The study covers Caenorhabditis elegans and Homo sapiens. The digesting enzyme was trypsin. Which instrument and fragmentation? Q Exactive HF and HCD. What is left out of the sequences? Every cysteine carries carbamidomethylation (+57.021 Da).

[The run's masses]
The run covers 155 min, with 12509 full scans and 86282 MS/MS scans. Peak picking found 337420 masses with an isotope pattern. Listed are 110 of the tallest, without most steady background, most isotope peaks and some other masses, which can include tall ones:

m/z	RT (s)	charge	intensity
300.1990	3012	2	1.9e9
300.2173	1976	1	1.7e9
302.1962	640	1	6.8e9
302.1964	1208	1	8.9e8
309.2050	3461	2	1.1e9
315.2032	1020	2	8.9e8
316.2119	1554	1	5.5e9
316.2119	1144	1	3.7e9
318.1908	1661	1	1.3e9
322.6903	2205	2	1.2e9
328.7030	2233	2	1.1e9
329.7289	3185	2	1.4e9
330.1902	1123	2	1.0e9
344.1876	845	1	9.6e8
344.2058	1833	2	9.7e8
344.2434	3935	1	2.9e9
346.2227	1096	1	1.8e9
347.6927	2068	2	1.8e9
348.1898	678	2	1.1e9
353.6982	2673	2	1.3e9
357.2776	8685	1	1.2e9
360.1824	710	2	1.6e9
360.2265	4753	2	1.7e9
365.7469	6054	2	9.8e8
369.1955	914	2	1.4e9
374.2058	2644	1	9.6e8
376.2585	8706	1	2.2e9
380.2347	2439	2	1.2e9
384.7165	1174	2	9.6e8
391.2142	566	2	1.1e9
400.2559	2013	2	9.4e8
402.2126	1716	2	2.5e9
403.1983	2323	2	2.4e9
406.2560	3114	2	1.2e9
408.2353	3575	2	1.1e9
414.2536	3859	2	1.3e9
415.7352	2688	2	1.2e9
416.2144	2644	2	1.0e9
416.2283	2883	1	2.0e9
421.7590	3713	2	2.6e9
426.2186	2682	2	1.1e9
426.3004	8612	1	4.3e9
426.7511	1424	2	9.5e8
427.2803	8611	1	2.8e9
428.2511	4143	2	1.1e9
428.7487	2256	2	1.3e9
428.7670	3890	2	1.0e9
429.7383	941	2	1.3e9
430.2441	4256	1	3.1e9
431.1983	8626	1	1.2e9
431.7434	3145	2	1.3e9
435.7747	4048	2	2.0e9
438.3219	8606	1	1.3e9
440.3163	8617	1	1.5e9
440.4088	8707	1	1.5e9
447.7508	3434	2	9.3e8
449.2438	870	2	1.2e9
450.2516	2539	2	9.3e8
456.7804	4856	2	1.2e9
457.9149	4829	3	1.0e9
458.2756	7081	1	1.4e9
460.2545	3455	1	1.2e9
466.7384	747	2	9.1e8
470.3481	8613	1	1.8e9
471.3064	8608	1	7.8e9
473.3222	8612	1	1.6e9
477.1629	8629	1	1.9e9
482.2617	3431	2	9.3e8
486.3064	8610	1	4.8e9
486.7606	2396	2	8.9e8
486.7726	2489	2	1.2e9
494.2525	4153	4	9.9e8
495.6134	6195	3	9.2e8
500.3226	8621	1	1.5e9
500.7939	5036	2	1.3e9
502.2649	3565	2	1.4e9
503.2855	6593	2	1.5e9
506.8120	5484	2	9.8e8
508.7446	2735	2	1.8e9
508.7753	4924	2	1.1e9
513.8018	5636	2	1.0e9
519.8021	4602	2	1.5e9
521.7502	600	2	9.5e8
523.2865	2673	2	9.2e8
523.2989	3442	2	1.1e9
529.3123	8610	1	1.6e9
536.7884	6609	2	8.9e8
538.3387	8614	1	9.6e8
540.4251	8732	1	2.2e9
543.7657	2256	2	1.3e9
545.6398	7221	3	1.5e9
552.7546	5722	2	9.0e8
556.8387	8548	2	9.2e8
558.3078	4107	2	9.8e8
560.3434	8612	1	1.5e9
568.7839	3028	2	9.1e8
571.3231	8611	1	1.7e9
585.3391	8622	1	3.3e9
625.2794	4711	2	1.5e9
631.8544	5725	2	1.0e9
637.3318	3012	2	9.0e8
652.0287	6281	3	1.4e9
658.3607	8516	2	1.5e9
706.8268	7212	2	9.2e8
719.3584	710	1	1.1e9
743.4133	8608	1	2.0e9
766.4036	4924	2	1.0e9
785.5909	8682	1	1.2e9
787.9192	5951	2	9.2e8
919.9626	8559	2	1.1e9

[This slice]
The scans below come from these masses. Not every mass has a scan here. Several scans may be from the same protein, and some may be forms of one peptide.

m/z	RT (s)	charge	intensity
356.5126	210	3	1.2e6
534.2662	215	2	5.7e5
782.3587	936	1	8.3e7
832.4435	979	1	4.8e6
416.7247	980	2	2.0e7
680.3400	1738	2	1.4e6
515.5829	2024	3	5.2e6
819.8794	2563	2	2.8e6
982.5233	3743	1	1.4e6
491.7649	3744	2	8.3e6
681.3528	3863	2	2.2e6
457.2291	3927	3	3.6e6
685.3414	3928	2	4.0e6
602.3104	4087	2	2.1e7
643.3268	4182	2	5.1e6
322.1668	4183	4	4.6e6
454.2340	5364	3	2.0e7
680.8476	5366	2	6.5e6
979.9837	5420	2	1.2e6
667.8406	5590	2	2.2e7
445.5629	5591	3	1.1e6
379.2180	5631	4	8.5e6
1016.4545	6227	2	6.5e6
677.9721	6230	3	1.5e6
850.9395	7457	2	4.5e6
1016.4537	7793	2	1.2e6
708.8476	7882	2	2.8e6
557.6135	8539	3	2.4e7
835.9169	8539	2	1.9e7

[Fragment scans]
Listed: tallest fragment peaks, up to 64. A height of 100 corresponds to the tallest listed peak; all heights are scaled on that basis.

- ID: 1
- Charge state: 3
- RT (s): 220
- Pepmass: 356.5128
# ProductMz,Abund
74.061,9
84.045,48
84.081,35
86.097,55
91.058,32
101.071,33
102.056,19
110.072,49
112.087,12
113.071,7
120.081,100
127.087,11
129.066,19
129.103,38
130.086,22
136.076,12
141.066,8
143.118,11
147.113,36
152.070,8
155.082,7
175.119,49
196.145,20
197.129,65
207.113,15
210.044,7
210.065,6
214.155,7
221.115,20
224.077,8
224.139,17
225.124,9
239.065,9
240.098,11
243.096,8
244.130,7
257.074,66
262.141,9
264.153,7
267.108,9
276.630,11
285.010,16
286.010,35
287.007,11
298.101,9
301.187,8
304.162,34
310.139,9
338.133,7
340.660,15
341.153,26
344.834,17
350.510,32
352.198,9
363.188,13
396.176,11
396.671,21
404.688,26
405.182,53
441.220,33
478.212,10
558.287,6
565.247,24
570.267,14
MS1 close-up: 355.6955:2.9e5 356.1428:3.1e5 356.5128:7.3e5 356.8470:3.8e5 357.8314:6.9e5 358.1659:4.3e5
Fragment matches:
175.119: y1
304.162: y2
441.220: y3
221.115: y3++
570.267: y4
276.630: y4-H2O++
340.660: y5-H2O++
341.153: y5-NH3++
404.688: y6-H2O++
405.182: y6-NH3++
224.139: b2-H2O
225.124: b2-NH3
352.198: b3-H2O
101.071: a1
214.155: a2
350.510: parent-H2O+++
84.045: Imm-E-H2O
86.097: Imm-L/I
102.056: Imm-E
110.072: Imm-H
112.087: Imm-R-NH3
Proposed peptide: QLQQEHER
Chance of being right: 98%
From: Uncharacterized protein (CELE_ZK154.4, Q94313)

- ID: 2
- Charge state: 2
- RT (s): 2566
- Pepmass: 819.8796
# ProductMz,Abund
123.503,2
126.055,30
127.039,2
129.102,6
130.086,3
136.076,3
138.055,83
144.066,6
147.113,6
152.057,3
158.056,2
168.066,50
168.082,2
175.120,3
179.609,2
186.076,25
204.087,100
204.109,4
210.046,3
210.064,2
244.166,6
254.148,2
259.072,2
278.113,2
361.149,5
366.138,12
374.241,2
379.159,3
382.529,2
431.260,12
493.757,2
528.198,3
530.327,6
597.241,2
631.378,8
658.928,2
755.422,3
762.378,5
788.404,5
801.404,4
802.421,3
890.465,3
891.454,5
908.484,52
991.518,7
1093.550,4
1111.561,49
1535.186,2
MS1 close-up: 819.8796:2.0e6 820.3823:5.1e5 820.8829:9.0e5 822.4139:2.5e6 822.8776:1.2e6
Fragment matches:
147.113: y1
374.241: y3
431.260: y4
530.327: y5
631.378: y6
278.113: b2
379.159: b3
762.378: b7
129.102: y1-H2O
130.086: y1-NH3
361.149: b3-H2O
138.055: HexNAc fragment
144.066: HexNAc fragment
168.066: HexNAc-2H2O
186.076: HexNAc-H2O
204.087: HexNAc
366.138: HexHexNAc
528.198: Hex2HexNAc
908.484: Y0
1111.561: Y1
136.076: Imm-Y
Proposed peptide: N[+730.2644]YTVGNIK
Chance of being right: 90%
From: PhosphoLipase A2 Group (plag-15, Q21515)

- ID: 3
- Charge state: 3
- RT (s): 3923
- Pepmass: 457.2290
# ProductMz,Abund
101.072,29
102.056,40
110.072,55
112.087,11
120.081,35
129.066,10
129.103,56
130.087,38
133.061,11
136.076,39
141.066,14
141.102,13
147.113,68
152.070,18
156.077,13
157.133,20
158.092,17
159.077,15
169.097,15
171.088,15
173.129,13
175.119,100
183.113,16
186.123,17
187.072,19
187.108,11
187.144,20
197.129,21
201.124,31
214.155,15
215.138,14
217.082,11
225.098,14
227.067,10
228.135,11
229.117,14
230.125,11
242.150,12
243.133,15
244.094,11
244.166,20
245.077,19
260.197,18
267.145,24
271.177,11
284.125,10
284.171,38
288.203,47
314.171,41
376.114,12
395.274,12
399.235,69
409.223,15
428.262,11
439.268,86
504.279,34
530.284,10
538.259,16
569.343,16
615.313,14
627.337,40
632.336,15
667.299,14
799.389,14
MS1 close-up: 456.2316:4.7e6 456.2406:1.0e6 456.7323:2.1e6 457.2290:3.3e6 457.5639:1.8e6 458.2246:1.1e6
Fragment matches:
175.119: y1
288.203: y2
504.279: y4
632.336: y5
225.098: b2
409.223: b4
538.259: b5
667.299: b6
158.092: y1-NH3
271.177: y2-NH3
399.235: y3-H2O
615.313: y5-NH3
314.171: internal-LAE
101.072: Imm-Q
102.056: Imm-E
110.072: Imm-H
112.087: Imm-R-NH3
Proposed peptide: HSLAEEAQSELR
Chance of being right: 99%
From: Beta-catenin-like protein hmp-2 (hmp-2, O44326)

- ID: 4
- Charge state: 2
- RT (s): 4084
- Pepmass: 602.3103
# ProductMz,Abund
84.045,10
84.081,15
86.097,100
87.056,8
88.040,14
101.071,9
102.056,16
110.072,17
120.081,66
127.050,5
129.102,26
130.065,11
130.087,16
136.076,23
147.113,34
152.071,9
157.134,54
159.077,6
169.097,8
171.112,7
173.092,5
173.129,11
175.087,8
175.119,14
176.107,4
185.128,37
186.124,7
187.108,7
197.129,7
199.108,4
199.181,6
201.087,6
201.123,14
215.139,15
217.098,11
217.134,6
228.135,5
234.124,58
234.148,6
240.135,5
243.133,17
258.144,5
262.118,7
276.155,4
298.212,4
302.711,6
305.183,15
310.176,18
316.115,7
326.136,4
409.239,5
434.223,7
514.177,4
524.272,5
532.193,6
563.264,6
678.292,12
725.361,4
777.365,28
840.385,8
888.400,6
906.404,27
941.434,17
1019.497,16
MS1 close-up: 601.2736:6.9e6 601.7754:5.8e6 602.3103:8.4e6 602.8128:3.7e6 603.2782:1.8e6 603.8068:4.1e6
Fragment matches:
147.113: y1
305.183: y3
434.223: y4
563.264: y5
678.292: y6
777.365: y7
906.404: y8
1019.497: y9
185.128: b2
298.212: b3
129.102: y1-H2O
130.087: y1-NH3
888.400: y8-H2O
409.239: b4-H2O
157.134: a2
316.115: internal-EEG
84.045: Imm-E-H2O
84.081: Imm-K-NH3
86.097: Imm-L/I
88.040: Imm-D
102.056: Imm-E
Proposed peptide: ALIEVDEEGTK
Chance of being right: 99%
From: Serpin domain-containing protein (srp-7, A9Z1L1)

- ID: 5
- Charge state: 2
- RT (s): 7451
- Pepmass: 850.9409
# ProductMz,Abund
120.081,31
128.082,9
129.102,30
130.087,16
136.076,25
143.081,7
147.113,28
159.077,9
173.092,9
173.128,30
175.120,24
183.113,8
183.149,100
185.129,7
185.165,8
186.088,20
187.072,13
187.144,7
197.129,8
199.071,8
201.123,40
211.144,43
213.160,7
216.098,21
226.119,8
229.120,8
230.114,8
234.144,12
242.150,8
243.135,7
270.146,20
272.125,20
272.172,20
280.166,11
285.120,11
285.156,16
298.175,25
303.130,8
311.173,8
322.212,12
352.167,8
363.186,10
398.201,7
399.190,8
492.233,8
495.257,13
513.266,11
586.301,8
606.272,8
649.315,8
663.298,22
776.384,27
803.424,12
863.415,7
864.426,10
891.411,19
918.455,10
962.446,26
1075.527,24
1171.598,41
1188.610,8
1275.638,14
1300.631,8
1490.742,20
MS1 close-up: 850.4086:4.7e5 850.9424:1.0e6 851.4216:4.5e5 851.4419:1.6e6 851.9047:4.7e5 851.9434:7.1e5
Fragment matches:
147.113: y1
234.144: y2
363.186: y3
492.233: y4
606.272: y5
663.298: y6
776.384: y7
891.411: y8
962.446: y9
1075.527: y10
1188.610: y11
1275.638: y12
1490.742: y14
211.144: b2
298.175: b3
513.266: b5
129.102: y1-H2O
130.087: y1-NH3
1171.598: y11-NH3
586.301: y11-NH3++
280.166: b3-H2O
495.257: b5-H2O
183.149: a2
159.077: internal-AD-CO
173.128: internal-IS-CO
183.113: internal-IS-H2O
185.129: internal-LA
187.072: internal-AD
201.123: internal-IS
216.098: internal-SQ
229.120: internal-DL
285.120: internal-SQS-H2O
285.156: internal-LGN
303.130: internal-SQS
Proposed peptide: PISQSLLADLGNEESK
Chance of being right: 99%
From: Myosin motor domain-containing protein (hum-4, Q20456)

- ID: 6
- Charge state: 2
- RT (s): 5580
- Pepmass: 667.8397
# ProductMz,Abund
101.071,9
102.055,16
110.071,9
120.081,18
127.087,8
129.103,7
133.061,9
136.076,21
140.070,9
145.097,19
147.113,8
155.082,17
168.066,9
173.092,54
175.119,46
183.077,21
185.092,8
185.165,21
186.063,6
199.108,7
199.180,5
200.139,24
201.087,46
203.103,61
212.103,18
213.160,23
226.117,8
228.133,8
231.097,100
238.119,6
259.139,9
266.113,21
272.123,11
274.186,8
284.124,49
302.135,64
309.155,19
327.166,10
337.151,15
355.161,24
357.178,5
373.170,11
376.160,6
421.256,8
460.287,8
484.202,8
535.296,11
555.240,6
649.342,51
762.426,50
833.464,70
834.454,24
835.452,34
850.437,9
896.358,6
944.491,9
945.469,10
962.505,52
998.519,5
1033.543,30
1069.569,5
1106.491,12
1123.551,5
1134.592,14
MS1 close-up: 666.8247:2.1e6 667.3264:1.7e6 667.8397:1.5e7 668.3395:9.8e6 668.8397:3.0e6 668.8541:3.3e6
Fragment matches:
175.119: y1
274.186: y2
421.256: y3
535.296: y4
649.342: y5
762.426: y6
833.464: y7
962.505: y8
1033.543: y9
1134.592: y10
201.087: b2
302.135: b3
373.170: b4
944.491: y8-H2O
183.077: b2-H2O
284.124: b3-H2O
355.161: b4-H2O
484.202: b5-H2O
555.240: b6-H2O
102.055: a1
173.092: a2
200.139: internal-IN-CO
228.133: internal-IN
272.123: internal-AEA
376.160: internal-NNF
120.081: Imm-F
Proposed peptide: EATAEAINNFVR
Chance of being right: 99%
From: Serpin domain-containing protein (srp-7, A9Z1L1)

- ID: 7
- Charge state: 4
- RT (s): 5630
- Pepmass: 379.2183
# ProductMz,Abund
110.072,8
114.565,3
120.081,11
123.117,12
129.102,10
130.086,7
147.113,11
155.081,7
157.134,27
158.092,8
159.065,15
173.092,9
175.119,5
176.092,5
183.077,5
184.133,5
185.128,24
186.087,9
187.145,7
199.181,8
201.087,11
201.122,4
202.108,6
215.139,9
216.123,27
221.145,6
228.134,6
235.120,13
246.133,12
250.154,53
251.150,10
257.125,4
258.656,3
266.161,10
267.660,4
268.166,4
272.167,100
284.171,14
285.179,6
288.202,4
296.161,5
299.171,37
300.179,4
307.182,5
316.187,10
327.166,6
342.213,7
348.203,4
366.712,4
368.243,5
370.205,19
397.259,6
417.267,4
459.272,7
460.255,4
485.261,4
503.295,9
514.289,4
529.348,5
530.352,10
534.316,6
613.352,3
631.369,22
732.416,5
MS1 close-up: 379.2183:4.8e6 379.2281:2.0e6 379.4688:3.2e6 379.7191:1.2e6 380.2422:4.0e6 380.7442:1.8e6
Fragment matches:
147.113: y1
284.171: y2
397.259: y3
534.316: y4
267.660: y4++
631.369: y5
316.187: y5++
732.416: y6
366.712: y6++
185.128: b2
299.171: b3
370.205: b4
129.102: y1-H2O
130.086: y1-NH3
266.161: y2-H2O
514.289: y9-H2O++
157.134: a2
342.213: a4
348.203: internal-PHL
485.261: internal-PHLH
110.072: Imm-H
Proposed peptide: ALNAVEALTPHLHK
Chance of being right: 99%
From: Beta-catenin-like protein hmp-2 (hmp-2, O44326)

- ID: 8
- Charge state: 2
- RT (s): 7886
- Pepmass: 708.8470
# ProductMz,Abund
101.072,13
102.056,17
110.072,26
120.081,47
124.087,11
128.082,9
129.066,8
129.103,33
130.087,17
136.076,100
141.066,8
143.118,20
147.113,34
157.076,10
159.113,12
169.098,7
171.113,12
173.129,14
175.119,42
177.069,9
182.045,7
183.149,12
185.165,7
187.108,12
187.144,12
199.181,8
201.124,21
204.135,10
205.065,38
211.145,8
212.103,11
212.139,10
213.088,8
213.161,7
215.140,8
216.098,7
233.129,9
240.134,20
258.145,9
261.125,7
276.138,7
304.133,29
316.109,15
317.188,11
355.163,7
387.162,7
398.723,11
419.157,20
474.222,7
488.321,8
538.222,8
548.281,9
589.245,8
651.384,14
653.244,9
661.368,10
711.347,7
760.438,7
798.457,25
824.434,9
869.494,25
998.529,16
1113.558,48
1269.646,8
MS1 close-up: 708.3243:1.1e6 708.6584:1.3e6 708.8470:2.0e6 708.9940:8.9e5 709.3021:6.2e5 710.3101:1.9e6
Fragment matches:
175.119: y1
488.321: y4
651.384: y5
798.457: y6
869.494: y7
998.529: y8
1113.558: y9
1269.646: y11
205.065: b2
304.133: b3
419.157: b4
548.281: y9-H2O++
141.066: b2-CH4SO
240.134: b3-CH4SO
355.163: b4-CH4SO
177.069: a2
276.138: a3
185.165: internal-LV-CO
187.144: internal-TL-CO
213.161: internal-LV
215.140: internal-TL
102.056: Imm-E
120.081: Imm-F
136.076: Imm-Y
Proposed peptide: M[+15.9949]GVDEAFYTLVR
Chance of being right: 99%
From: Ras protein let-60 (let-60, P22981)

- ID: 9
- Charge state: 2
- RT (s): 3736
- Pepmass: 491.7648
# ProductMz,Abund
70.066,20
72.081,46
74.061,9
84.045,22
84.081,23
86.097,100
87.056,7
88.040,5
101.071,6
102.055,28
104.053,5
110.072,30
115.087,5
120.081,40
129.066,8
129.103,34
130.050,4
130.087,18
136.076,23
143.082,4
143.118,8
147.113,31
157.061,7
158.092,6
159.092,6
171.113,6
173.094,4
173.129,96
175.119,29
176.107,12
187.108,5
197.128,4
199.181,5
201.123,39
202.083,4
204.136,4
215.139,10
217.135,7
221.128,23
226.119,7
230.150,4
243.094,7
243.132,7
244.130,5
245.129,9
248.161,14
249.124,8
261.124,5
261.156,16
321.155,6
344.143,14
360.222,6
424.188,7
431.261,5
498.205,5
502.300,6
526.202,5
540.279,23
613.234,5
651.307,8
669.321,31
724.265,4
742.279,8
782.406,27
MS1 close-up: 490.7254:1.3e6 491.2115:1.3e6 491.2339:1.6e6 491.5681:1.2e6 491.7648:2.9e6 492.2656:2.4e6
Fragment matches:
175.119: y1
540.279: y4
669.321: y5
782.406: y6
201.123: b2
158.092: y1-NH3
321.155: y2-NH3
651.307: y5-H2O
173.129: a2
74.061: Imm-T
84.045: Imm-E-H2O
86.097: Imm-L/I
102.055: Imm-E
136.076: Imm-Y
Proposed peptide: SLIETTYR
Chance of being right: 98%
From: PhosphoLipase A2 Group (plag-15, Q21515)

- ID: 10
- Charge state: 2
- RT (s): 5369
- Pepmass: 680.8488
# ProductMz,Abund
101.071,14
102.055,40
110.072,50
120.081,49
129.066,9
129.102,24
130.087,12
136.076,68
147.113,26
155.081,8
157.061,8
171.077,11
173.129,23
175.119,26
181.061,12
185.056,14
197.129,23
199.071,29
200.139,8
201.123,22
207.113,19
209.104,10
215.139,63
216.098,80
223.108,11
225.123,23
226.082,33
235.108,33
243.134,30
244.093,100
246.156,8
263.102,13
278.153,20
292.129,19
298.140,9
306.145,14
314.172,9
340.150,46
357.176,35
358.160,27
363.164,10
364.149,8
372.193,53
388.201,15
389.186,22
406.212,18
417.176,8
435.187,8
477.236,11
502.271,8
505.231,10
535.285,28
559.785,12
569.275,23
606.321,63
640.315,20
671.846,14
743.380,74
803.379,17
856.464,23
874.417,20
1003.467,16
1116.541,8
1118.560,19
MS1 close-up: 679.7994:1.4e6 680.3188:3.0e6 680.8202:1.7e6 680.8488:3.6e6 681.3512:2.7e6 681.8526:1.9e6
Fragment matches:
175.119: y1
535.285: y5
606.321: y6
743.380: y7
372.193: y7++
856.464: y8
502.271: y9++
1118.560: y10
559.785: y10++
243.134: b2
358.160: b3
505.231: b4
225.123: b2-H2O
340.150: b3-H2O
102.055: a1
215.139: a2
477.236: a4
671.846: parent-H2O++
209.104: internal-HA
235.108: internal-DF-CO
263.102: internal-DF
110.072: Imm-H
120.081: Imm-F
Proposed peptide: EIDFLHASSVSR
Chance of being right: 99%
From: Serpin domain-containing protein (srp-7, A9Z1L1)
Probably co-isolated: NELEAYAYQMK, charge 2, m/z 680.32; its peaks: y1 147.113, b2 244.093, y2 278.153, b3 357.176, y3 406.212, y4 569.275, y5 640.315, y6 803.379, y7 874.417, y9 1116.541

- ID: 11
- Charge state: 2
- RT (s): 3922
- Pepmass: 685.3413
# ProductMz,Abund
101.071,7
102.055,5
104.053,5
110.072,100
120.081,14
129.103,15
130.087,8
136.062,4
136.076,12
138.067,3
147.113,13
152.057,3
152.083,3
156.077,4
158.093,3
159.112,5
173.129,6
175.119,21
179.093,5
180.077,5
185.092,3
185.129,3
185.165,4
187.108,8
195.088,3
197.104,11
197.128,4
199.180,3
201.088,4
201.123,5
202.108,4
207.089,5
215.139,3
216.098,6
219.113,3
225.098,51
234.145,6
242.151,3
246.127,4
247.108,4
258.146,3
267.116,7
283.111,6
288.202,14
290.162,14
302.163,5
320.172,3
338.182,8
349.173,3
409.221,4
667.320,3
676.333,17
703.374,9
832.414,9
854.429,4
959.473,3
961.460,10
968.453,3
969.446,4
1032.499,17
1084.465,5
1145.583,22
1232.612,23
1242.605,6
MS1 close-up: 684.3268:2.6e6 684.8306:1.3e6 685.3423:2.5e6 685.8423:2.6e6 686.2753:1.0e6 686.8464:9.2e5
Same neutral mass as scan 3, at another charge and at about the same time. Recurring here: that scan's b2, b4, y1 and y2.
Fragment matches:
175.119: y1
288.202: y2
703.374: y6
832.414: y7
961.460: y8
1032.499: y9
1145.583: y10
1232.612: y11
225.098: b2
338.182: b3
409.221: b4
158.093: y1-NH3
207.089: b2-H2O
320.172: b3-H2O
197.104: a2
676.333: parent-H2O++
173.129: internal-SL-CO
185.129: internal-LA
201.088: internal-AE
201.123: internal-SL
216.098: internal-QS
101.071: Imm-Q
102.055: Imm-E
110.072: Imm-H
Proposed peptide: HSLAEEAQSELR
Chance of being right: 99%
From: Beta-catenin-like protein hmp-2 (hmp-2, O44326)

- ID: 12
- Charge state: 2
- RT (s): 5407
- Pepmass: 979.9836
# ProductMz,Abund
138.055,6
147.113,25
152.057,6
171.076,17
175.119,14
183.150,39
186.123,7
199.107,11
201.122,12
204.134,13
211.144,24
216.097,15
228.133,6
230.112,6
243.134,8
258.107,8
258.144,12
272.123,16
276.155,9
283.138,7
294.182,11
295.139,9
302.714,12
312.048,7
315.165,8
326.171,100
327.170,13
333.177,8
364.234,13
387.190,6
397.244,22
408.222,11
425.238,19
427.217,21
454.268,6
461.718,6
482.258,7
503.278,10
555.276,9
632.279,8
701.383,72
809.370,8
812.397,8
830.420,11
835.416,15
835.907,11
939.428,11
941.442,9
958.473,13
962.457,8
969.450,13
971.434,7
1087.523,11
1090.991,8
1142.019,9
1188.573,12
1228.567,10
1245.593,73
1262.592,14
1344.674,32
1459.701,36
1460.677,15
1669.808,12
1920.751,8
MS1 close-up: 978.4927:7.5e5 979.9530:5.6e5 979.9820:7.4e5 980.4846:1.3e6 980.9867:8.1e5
Fragment matches:
147.113: y1
276.155: y2
503.278: y4
701.383: y6
830.420: y7
958.473: y8
1087.523: y9
1188.573: y10
1245.593: y11
1344.674: y12
1459.701: y13
1669.808: y15
835.416: y15++
387.190: b4
258.144: y2-H2O
941.442: y8-NH3
1228.567: y11-NH3
171.076: b2-H2O
272.123: b3-H2O
482.258: b5-H2O
183.150: internal-PL-CO
199.107: internal-TP
211.144: internal-PL
216.097: internal-TN
228.133: internal-NL
230.112: internal-EQ-CO
243.134: internal-LE
258.107: internal-EQ
326.171: internal-PLD
425.238: internal-PLDV
427.217: internal-TPLD
555.276: internal-PTNLE
Proposed peptide: TSTPLDVGTEQEPTNLEK
Chance of being right: 99%
From: N-terminal methionine N(alpha)-acetyltransferase NatC (natc-2, O16486)

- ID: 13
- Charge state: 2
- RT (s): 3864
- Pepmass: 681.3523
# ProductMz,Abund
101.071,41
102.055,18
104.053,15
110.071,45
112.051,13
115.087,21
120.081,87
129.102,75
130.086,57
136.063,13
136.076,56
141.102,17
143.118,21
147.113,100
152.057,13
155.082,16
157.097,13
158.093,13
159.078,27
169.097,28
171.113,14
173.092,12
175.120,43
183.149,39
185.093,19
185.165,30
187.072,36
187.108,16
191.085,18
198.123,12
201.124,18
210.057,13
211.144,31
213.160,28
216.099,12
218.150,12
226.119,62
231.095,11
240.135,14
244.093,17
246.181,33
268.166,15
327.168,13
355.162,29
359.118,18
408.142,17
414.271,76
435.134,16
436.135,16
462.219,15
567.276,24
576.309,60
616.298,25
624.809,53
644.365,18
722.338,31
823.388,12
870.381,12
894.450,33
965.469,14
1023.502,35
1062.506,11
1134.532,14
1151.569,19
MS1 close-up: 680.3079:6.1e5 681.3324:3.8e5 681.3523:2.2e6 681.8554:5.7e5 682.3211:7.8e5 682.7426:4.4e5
Fragment matches:
147.113: y1
246.181: y2
414.271: y4
644.365: y6
894.450: y8
1023.502: y9
1151.569: y10
624.809: y11++
211.144: b2
129.102: y1-H2O
130.086: y1-NH3
1134.532: y10-NH3
567.276: y10-H2O++
616.298: y11-NH3++
183.149: a2
268.166: internal-PAV
355.162: internal-PQE
101.071: Imm-Q
102.055: Imm-E
136.076: Imm-Y
Proposed peptide: LPQESYTEPAVK
Chance of being right: 99%
From: Myosin motor domain-containing protein (hum-4, Q20456)

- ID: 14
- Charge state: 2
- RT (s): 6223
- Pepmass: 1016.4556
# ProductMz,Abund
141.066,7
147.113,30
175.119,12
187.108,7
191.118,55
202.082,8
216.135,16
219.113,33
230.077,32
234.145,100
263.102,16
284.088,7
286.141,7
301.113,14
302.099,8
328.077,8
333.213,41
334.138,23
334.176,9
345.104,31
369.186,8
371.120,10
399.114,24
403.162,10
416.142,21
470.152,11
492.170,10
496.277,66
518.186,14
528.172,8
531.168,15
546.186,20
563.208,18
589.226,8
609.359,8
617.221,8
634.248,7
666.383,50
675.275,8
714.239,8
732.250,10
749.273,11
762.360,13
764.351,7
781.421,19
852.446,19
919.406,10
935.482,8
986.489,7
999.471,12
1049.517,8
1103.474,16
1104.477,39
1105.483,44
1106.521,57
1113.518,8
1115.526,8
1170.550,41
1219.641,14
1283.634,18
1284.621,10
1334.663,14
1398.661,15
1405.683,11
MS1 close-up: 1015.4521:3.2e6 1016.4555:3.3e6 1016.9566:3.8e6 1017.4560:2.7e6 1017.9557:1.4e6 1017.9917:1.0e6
Fragment matches:
147.113: y1
234.145: y2
333.213: y3
496.277: y4
609.359: y5
666.383: y6
852.446: y8
999.471: y9
1113.518: y10
1170.550: y11
1283.634: y12
1398.661: y13
219.113: b2
334.138: b3
563.208: b5
634.248: b6
749.273: b7
216.135: y2-H2O
935.482: y9-CH4SO
1334.663: y13-CH4SO
546.186: b5-NH3
617.221: b6-NH3
732.250: b7-NH3
191.118: a2
187.108: internal-VS
202.082: internal-DN-CO
230.077: internal-DN
263.102: internal-FD
286.141: internal-DLG
301.113: internal-NDA
302.099: internal-DAD
334.176: internal-GLY
345.104: internal-DND
416.142: internal-DNDA
492.170: internal-FDND
Proposed peptide: AFDNDADLGNM[+15.9949]ADGLYVSK
Chance of being right: 99%
From: Serpin domain-containing protein (srp-7, A9Z1L1)

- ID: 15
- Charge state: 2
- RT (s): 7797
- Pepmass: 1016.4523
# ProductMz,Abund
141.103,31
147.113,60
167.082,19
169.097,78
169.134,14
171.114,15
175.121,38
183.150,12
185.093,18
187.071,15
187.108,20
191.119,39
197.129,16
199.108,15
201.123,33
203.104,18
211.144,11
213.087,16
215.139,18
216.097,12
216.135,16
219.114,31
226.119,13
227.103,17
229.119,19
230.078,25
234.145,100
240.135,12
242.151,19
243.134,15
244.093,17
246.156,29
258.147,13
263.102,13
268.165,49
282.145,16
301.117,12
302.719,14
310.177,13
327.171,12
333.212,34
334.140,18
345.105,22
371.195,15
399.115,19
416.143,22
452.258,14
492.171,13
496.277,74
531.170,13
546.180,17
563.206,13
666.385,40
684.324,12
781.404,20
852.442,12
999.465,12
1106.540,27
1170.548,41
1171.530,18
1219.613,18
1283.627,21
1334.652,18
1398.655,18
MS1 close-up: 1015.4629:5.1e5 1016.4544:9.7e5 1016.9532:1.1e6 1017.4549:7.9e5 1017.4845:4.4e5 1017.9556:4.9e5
The same precursor as scan 14, but 26 min later. Recurring here: that scan's y2, y3, y4, y6, y8, y11, y12 and y13.
Fragment matches:
147.113: y1
234.145: y2
333.212: y3
496.277: y4
666.385: y6
781.404: y7
852.442: y8
1170.548: y11
1283.627: y12
1398.655: y13
219.114: b2
334.140: b3
563.206: b5
216.135: y2-H2O
1106.540: y11-CH4SO
1334.652: y13-CH4SO
546.180: b5-NH3
191.119: a2
244.093: internal-ADG
301.117: internal-NDA
345.105: internal-DND
416.143: internal-DNDA
492.171: internal-FDND
Proposed peptide: AFDNDADLGNM[+15.9949]ADGLYVSK
Chance of being right: 99%
From: Serpin domain-containing protein (srp-7, A9Z1L1)

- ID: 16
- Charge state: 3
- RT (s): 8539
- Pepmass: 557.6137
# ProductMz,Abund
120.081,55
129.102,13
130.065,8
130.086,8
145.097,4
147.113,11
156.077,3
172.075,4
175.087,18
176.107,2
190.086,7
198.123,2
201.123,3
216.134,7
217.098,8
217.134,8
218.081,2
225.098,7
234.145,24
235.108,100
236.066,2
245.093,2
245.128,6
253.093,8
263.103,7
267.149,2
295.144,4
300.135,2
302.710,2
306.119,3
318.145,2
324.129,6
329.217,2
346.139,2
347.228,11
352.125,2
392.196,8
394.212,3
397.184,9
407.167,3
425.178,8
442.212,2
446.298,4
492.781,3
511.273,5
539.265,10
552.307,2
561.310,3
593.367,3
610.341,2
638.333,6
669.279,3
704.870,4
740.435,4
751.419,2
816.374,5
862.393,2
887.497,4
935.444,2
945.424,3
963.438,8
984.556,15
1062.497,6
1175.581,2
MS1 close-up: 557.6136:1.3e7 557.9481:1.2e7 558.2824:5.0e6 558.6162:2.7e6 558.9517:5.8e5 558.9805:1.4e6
Fragment matches:
147.113: y1
234.145: y2
347.228: y3
446.298: y4
593.367: y5
740.435: y6
887.497: y7
984.556: y8
492.781: y8++
561.310: y9++
704.870: y12++
263.103: b2
129.102: y1-H2O
130.086: y1-NH3
216.134: y2-H2O
329.217: y3-H2O
552.307: y9-H2O++
245.093: b2-H2O
346.139: b3-H2O
235.108: a2
201.123: internal-LS
217.134: internal-PF-CO
225.098: internal-DH-CO
245.128: internal-PF
253.093: internal-DH
267.149: internal-FF-CO
295.144: internal-FF
324.129: internal-ADH
392.196: internal-PFF
394.212: internal-FFV
425.178: internal-TADH
442.212: internal-FFF
539.265: internal-PFFF
638.333: internal-PFFFV
751.419: internal-PFFFVL
120.081: Imm-F
Proposed peptide: DFTADHPFFFVLSK
Chance of being right: 99%
From: Serpin domain-containing protein (srp-7, A9Z1L1)

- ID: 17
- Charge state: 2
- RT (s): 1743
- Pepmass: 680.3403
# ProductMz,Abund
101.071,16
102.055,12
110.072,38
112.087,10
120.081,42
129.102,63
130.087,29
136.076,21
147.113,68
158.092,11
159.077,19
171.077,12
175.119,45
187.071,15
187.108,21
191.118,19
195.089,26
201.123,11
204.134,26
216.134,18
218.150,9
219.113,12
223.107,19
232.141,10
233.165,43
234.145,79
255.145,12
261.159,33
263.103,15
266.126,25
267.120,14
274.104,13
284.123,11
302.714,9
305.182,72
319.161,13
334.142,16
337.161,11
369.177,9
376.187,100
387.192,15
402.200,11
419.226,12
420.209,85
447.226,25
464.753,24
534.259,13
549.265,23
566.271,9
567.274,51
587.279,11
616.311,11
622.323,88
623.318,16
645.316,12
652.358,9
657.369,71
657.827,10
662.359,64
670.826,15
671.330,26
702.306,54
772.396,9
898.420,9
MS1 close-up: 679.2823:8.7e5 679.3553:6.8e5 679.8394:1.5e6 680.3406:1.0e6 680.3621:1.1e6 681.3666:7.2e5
Fragment matches:
175.119: y1
232.141: y2
657.369: y6
772.396: y7
464.753: y8++
622.323: y11++
587.279: b5
702.306: b6
898.420: b8
158.092: y1-NH3
284.123: b3-H2O
670.826: parent-H2O++
671.330: parent-NH3++
101.071: Imm-Q
102.055: Imm-E
112.087: Imm-R-NH3
Proposed peptide: DSVERDPVTQGR selected as M+1
Chance of being right: 99%
From: Myosin motor domain-containing protein (hum-4, Q20456)

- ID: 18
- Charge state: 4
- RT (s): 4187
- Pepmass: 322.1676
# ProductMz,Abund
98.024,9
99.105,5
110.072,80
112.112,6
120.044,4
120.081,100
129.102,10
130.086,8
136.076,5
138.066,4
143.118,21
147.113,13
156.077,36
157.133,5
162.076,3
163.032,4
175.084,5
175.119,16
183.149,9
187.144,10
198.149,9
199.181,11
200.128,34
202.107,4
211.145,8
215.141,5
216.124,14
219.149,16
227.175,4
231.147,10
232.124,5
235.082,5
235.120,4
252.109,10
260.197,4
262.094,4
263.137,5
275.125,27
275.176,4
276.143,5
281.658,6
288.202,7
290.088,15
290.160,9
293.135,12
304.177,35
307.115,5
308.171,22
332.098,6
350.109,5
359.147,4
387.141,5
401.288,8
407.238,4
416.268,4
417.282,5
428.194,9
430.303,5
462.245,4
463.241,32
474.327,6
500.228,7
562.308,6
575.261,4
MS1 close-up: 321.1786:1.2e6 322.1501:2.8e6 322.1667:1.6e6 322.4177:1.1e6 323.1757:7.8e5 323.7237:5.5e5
Fragment matches:
156.077: y1
293.135: y2
136.076: y3+++
463.241: y4
232.124: y4++
562.308: y5
281.658: y5++
138.066: y1-H2O
275.125: y2-H2O
350.109: b3-NH3
308.171: internal-GLH
407.238: internal-VGLH
462.245: internal-NHPL
110.072: Imm-H
120.081: Imm-F
Proposed peptide: DNHPLFVGLHH
Chance of being right: 99%
From: Serpin domain-containing protein (srp-7, A9Z1L1)

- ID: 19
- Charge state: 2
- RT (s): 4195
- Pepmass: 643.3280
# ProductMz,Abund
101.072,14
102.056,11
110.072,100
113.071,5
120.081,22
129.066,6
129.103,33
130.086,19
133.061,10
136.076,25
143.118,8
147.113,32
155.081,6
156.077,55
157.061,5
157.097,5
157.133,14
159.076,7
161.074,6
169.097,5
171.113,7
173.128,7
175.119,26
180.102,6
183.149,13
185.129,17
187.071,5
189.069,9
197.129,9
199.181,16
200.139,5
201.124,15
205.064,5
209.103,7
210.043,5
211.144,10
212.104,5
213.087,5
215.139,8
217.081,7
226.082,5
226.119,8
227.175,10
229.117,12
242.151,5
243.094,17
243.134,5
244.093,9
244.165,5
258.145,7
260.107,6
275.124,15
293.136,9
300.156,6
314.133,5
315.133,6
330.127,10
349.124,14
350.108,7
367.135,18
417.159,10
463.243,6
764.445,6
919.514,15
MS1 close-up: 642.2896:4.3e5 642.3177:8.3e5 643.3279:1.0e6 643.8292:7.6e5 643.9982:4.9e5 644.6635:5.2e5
The same neutral mass as scan 18, at another charge and at about the same time. The peaks in common include scan 18's y1, y2 and y4.
Fragment matches:
156.077: y1
293.136: y2
463.243: y4
919.514: y8
367.135: b3
275.124: y2-H2O
349.124: b3-H2O
350.108: b3-NH3
110.072: Imm-H
120.081: Imm-F
Proposed peptide: DNHPLFVGLHH
Chance of being right: 90%
From: Serpin domain-containing protein (srp-7, A9Z1L1)

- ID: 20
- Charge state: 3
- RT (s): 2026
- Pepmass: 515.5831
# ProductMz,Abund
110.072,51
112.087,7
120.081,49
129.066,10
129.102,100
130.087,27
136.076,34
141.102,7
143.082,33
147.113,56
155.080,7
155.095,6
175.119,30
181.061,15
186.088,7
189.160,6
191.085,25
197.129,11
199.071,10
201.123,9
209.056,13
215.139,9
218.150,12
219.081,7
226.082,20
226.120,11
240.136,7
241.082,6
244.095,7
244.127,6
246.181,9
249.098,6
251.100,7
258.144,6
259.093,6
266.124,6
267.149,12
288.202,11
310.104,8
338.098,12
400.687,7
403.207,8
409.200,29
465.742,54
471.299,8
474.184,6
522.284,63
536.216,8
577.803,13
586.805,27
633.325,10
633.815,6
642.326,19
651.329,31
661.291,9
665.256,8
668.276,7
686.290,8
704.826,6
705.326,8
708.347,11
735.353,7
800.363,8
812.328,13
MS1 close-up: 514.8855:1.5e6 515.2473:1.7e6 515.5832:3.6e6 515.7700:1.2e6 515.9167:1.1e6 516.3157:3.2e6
Fragment matches:
175.119: y1
403.207: y3
661.291: y5
409.200: y6++
465.742: y7++
522.284: y8++
586.805: y9++
651.329: y10++
708.347: y11++
244.095: b2
800.363: y6-NH3
400.687: y6-NH3++
577.803: y9-H2O++
642.326: y10-H2O++
226.082: b2-H2O
112.087: Imm-R-NH3
Proposed peptide: ENEELIREENNR
Chance of being right: 99%
From: Kinesin heavy chain (unc-116, P34540)

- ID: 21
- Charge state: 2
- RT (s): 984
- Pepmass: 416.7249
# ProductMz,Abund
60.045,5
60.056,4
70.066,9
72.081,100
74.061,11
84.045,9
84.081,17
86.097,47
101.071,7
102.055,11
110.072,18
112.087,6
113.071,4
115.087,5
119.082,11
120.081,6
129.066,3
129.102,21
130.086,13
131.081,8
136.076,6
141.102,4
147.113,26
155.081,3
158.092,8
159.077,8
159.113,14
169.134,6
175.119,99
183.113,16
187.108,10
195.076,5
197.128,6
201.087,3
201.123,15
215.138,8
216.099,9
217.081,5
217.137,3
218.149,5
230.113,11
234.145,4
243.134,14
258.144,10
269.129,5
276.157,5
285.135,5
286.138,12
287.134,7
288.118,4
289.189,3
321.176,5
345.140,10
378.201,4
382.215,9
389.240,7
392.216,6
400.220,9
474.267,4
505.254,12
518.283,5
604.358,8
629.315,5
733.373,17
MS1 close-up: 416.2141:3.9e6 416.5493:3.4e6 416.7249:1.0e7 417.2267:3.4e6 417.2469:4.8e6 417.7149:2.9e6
Fragment matches:
147.113: y1
276.157: y2
389.240: y3
518.283: y4
733.373: y6
187.108: b2
129.102: y1-H2O
130.086: y1-NH3
258.144: y2-H2O
629.315: y5-NH3
159.113: a2
345.140: internal-SQE
60.045: Imm-S
72.081: Imm-V
84.045: Imm-E-H2O
84.081: Imm-K-NH3
86.097: Imm-L/I
101.071: Imm-Q
102.055: Imm-E
Proposed peptide: VSQELEK
Chance of being right: 99%
From: Kinesin heavy chain (unc-116, P34540)

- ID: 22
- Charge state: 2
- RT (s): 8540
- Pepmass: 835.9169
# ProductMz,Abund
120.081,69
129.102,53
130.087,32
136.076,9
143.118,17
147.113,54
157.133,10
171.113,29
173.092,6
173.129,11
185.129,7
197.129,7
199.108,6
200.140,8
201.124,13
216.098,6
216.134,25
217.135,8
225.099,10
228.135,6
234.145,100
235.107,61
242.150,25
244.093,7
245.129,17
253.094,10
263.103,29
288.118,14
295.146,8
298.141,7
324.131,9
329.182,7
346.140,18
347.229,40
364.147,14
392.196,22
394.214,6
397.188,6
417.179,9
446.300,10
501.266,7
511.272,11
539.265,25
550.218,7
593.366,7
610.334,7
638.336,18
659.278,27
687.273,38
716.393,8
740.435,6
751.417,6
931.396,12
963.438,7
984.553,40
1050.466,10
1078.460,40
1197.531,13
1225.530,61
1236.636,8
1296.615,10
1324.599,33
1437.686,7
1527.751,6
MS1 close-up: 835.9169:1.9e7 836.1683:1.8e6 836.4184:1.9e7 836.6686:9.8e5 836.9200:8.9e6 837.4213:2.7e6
The same neutral mass as scan 16, in a different charge state and at about the same time. Shared peaks include that scan's b2, y1, y2, y3, y4, y5, y6 and y8.
Fragment matches:
147.113: y1
234.145: y2
347.229: y3
446.300: y4
593.366: y5
740.435: y6
984.553: y8
1236.636: y10
263.103: b2
364.147: b3
550.218: b5
687.273: b6
931.396: b8
1078.460: b9
1225.530: b10
1324.599: b11
1437.686: b12
129.102: y1-H2O
130.087: y1-NH3
216.134: y2-H2O
346.140: b3-H2O
417.179: b4-H2O
235.107: a2
659.278: a6
1050.466: a9
1197.531: a10
173.092: internal-TA
173.129: internal-LS-CO
201.124: internal-LS
217.135: internal-PF-CO
225.099: internal-DH-CO
245.129: internal-PF
253.094: internal-DH
288.118: internal-TAD
295.146: internal-FF
324.131: internal-ADH
392.196: internal-PFF
394.214: internal-FFV
539.265: internal-PFFF
638.336: internal-PFFFV
751.417: internal-PFFFVL
120.081: Imm-F
Proposed peptide: DFTADHPFFFVLSK
Chance of being right: 99%
From: Serpin domain-containing protein (srp-7, A9Z1L1)

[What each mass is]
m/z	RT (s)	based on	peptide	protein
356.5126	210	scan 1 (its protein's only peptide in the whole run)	QLQQEHER	Uncharacterized protein (Q94313) (rests on one peptide)
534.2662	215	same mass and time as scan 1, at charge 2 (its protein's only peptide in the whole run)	QLQQEHER	Uncharacterized protein (Q94313) (rests on one peptide)
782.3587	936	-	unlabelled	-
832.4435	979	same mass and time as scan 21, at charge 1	VSQELEK	unc-116
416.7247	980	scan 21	VSQELEK	unc-116
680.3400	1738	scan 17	DSVERDPVTQGR selected as M+1	hum-4
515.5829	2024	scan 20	ENEELIREENNR	unc-116
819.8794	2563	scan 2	N[+730.2644]YTVGNIK	plag-15
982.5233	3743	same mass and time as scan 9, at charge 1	SLIETTYR	plag-15
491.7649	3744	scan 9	SLIETTYR	plag-15
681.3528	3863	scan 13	LPQESYTEPAVK	hum-4
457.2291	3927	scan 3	HSLAEEAQSELR	hmp-2
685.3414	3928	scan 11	HSLAEEAQSELR	hmp-2
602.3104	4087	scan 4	ALIEVDEEGTK	srp-7
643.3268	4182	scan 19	DNHPLFVGLHH	srp-7
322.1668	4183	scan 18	DNHPLFVGLHH	srp-7
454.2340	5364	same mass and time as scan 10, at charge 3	EIDFLHASSVSR	srp-7
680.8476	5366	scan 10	EIDFLHASSVSR	srp-7
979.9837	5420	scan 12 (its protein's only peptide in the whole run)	TSTPLDVGTEQEPTNLEK	natc-2 (rests on one peptide)
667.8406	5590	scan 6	EATAEAINNFVR	srp-7
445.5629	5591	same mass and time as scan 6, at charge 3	EATAEAINNFVR	srp-7
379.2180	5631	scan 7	ALNAVEALTPHLHK	hmp-2
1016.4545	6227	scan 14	AFDNDADLGNM[+15.9949]ADGLYVSK	srp-7
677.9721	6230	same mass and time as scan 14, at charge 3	AFDNDADLGNM[+15.9949]ADGLYVSK	srp-7
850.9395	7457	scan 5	PISQSLLADLGNEESK	hum-4
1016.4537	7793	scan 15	AFDNDADLGNM[+15.9949]ADGLYVSK	srp-7
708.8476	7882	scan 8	M[+15.9949]GVDEAFYTLVR	let-60
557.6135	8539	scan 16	DFTADHPFFFVLSK	srp-7
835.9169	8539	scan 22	DFTADHPFFFVLSK	srp-7

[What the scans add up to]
- Scans 2 and 9: 2 peptides of PhosphoLipase A2 Group (plag-15, Q21515). These scans cover residues 176-183 and 290-297 of its 417 residues.
- Scans 3, 7 and 11: 2 peptides of Beta-catenin-like protein hmp-2 (hmp-2, O44326). These scans cover residues 203-216 and 405-416 of its 678 residues.
- Scans 4, 6, 10, 14, 15, 16, 18, 19 and 22: 6 peptides of Serpin domain-containing protein (srp-7, A9Z1L1). These scans cover residues 130-141, 198-209, 293-311, 316-326 and 349-373 of its 373 residues.
- Scans 5, 13 and 17: 3 peptides of Myosin motor domain-containing protein (hum-4, Q20456). These scans cover residues 1624-1635, 1737-1748 and 2104-2119 of its 2577 residues.
- Scans 20 and 21: 2 peptides of Kinesin heavy chain (unc-116, P34540). These scans cover residues 452-458 and 475-486 of its 815 residues.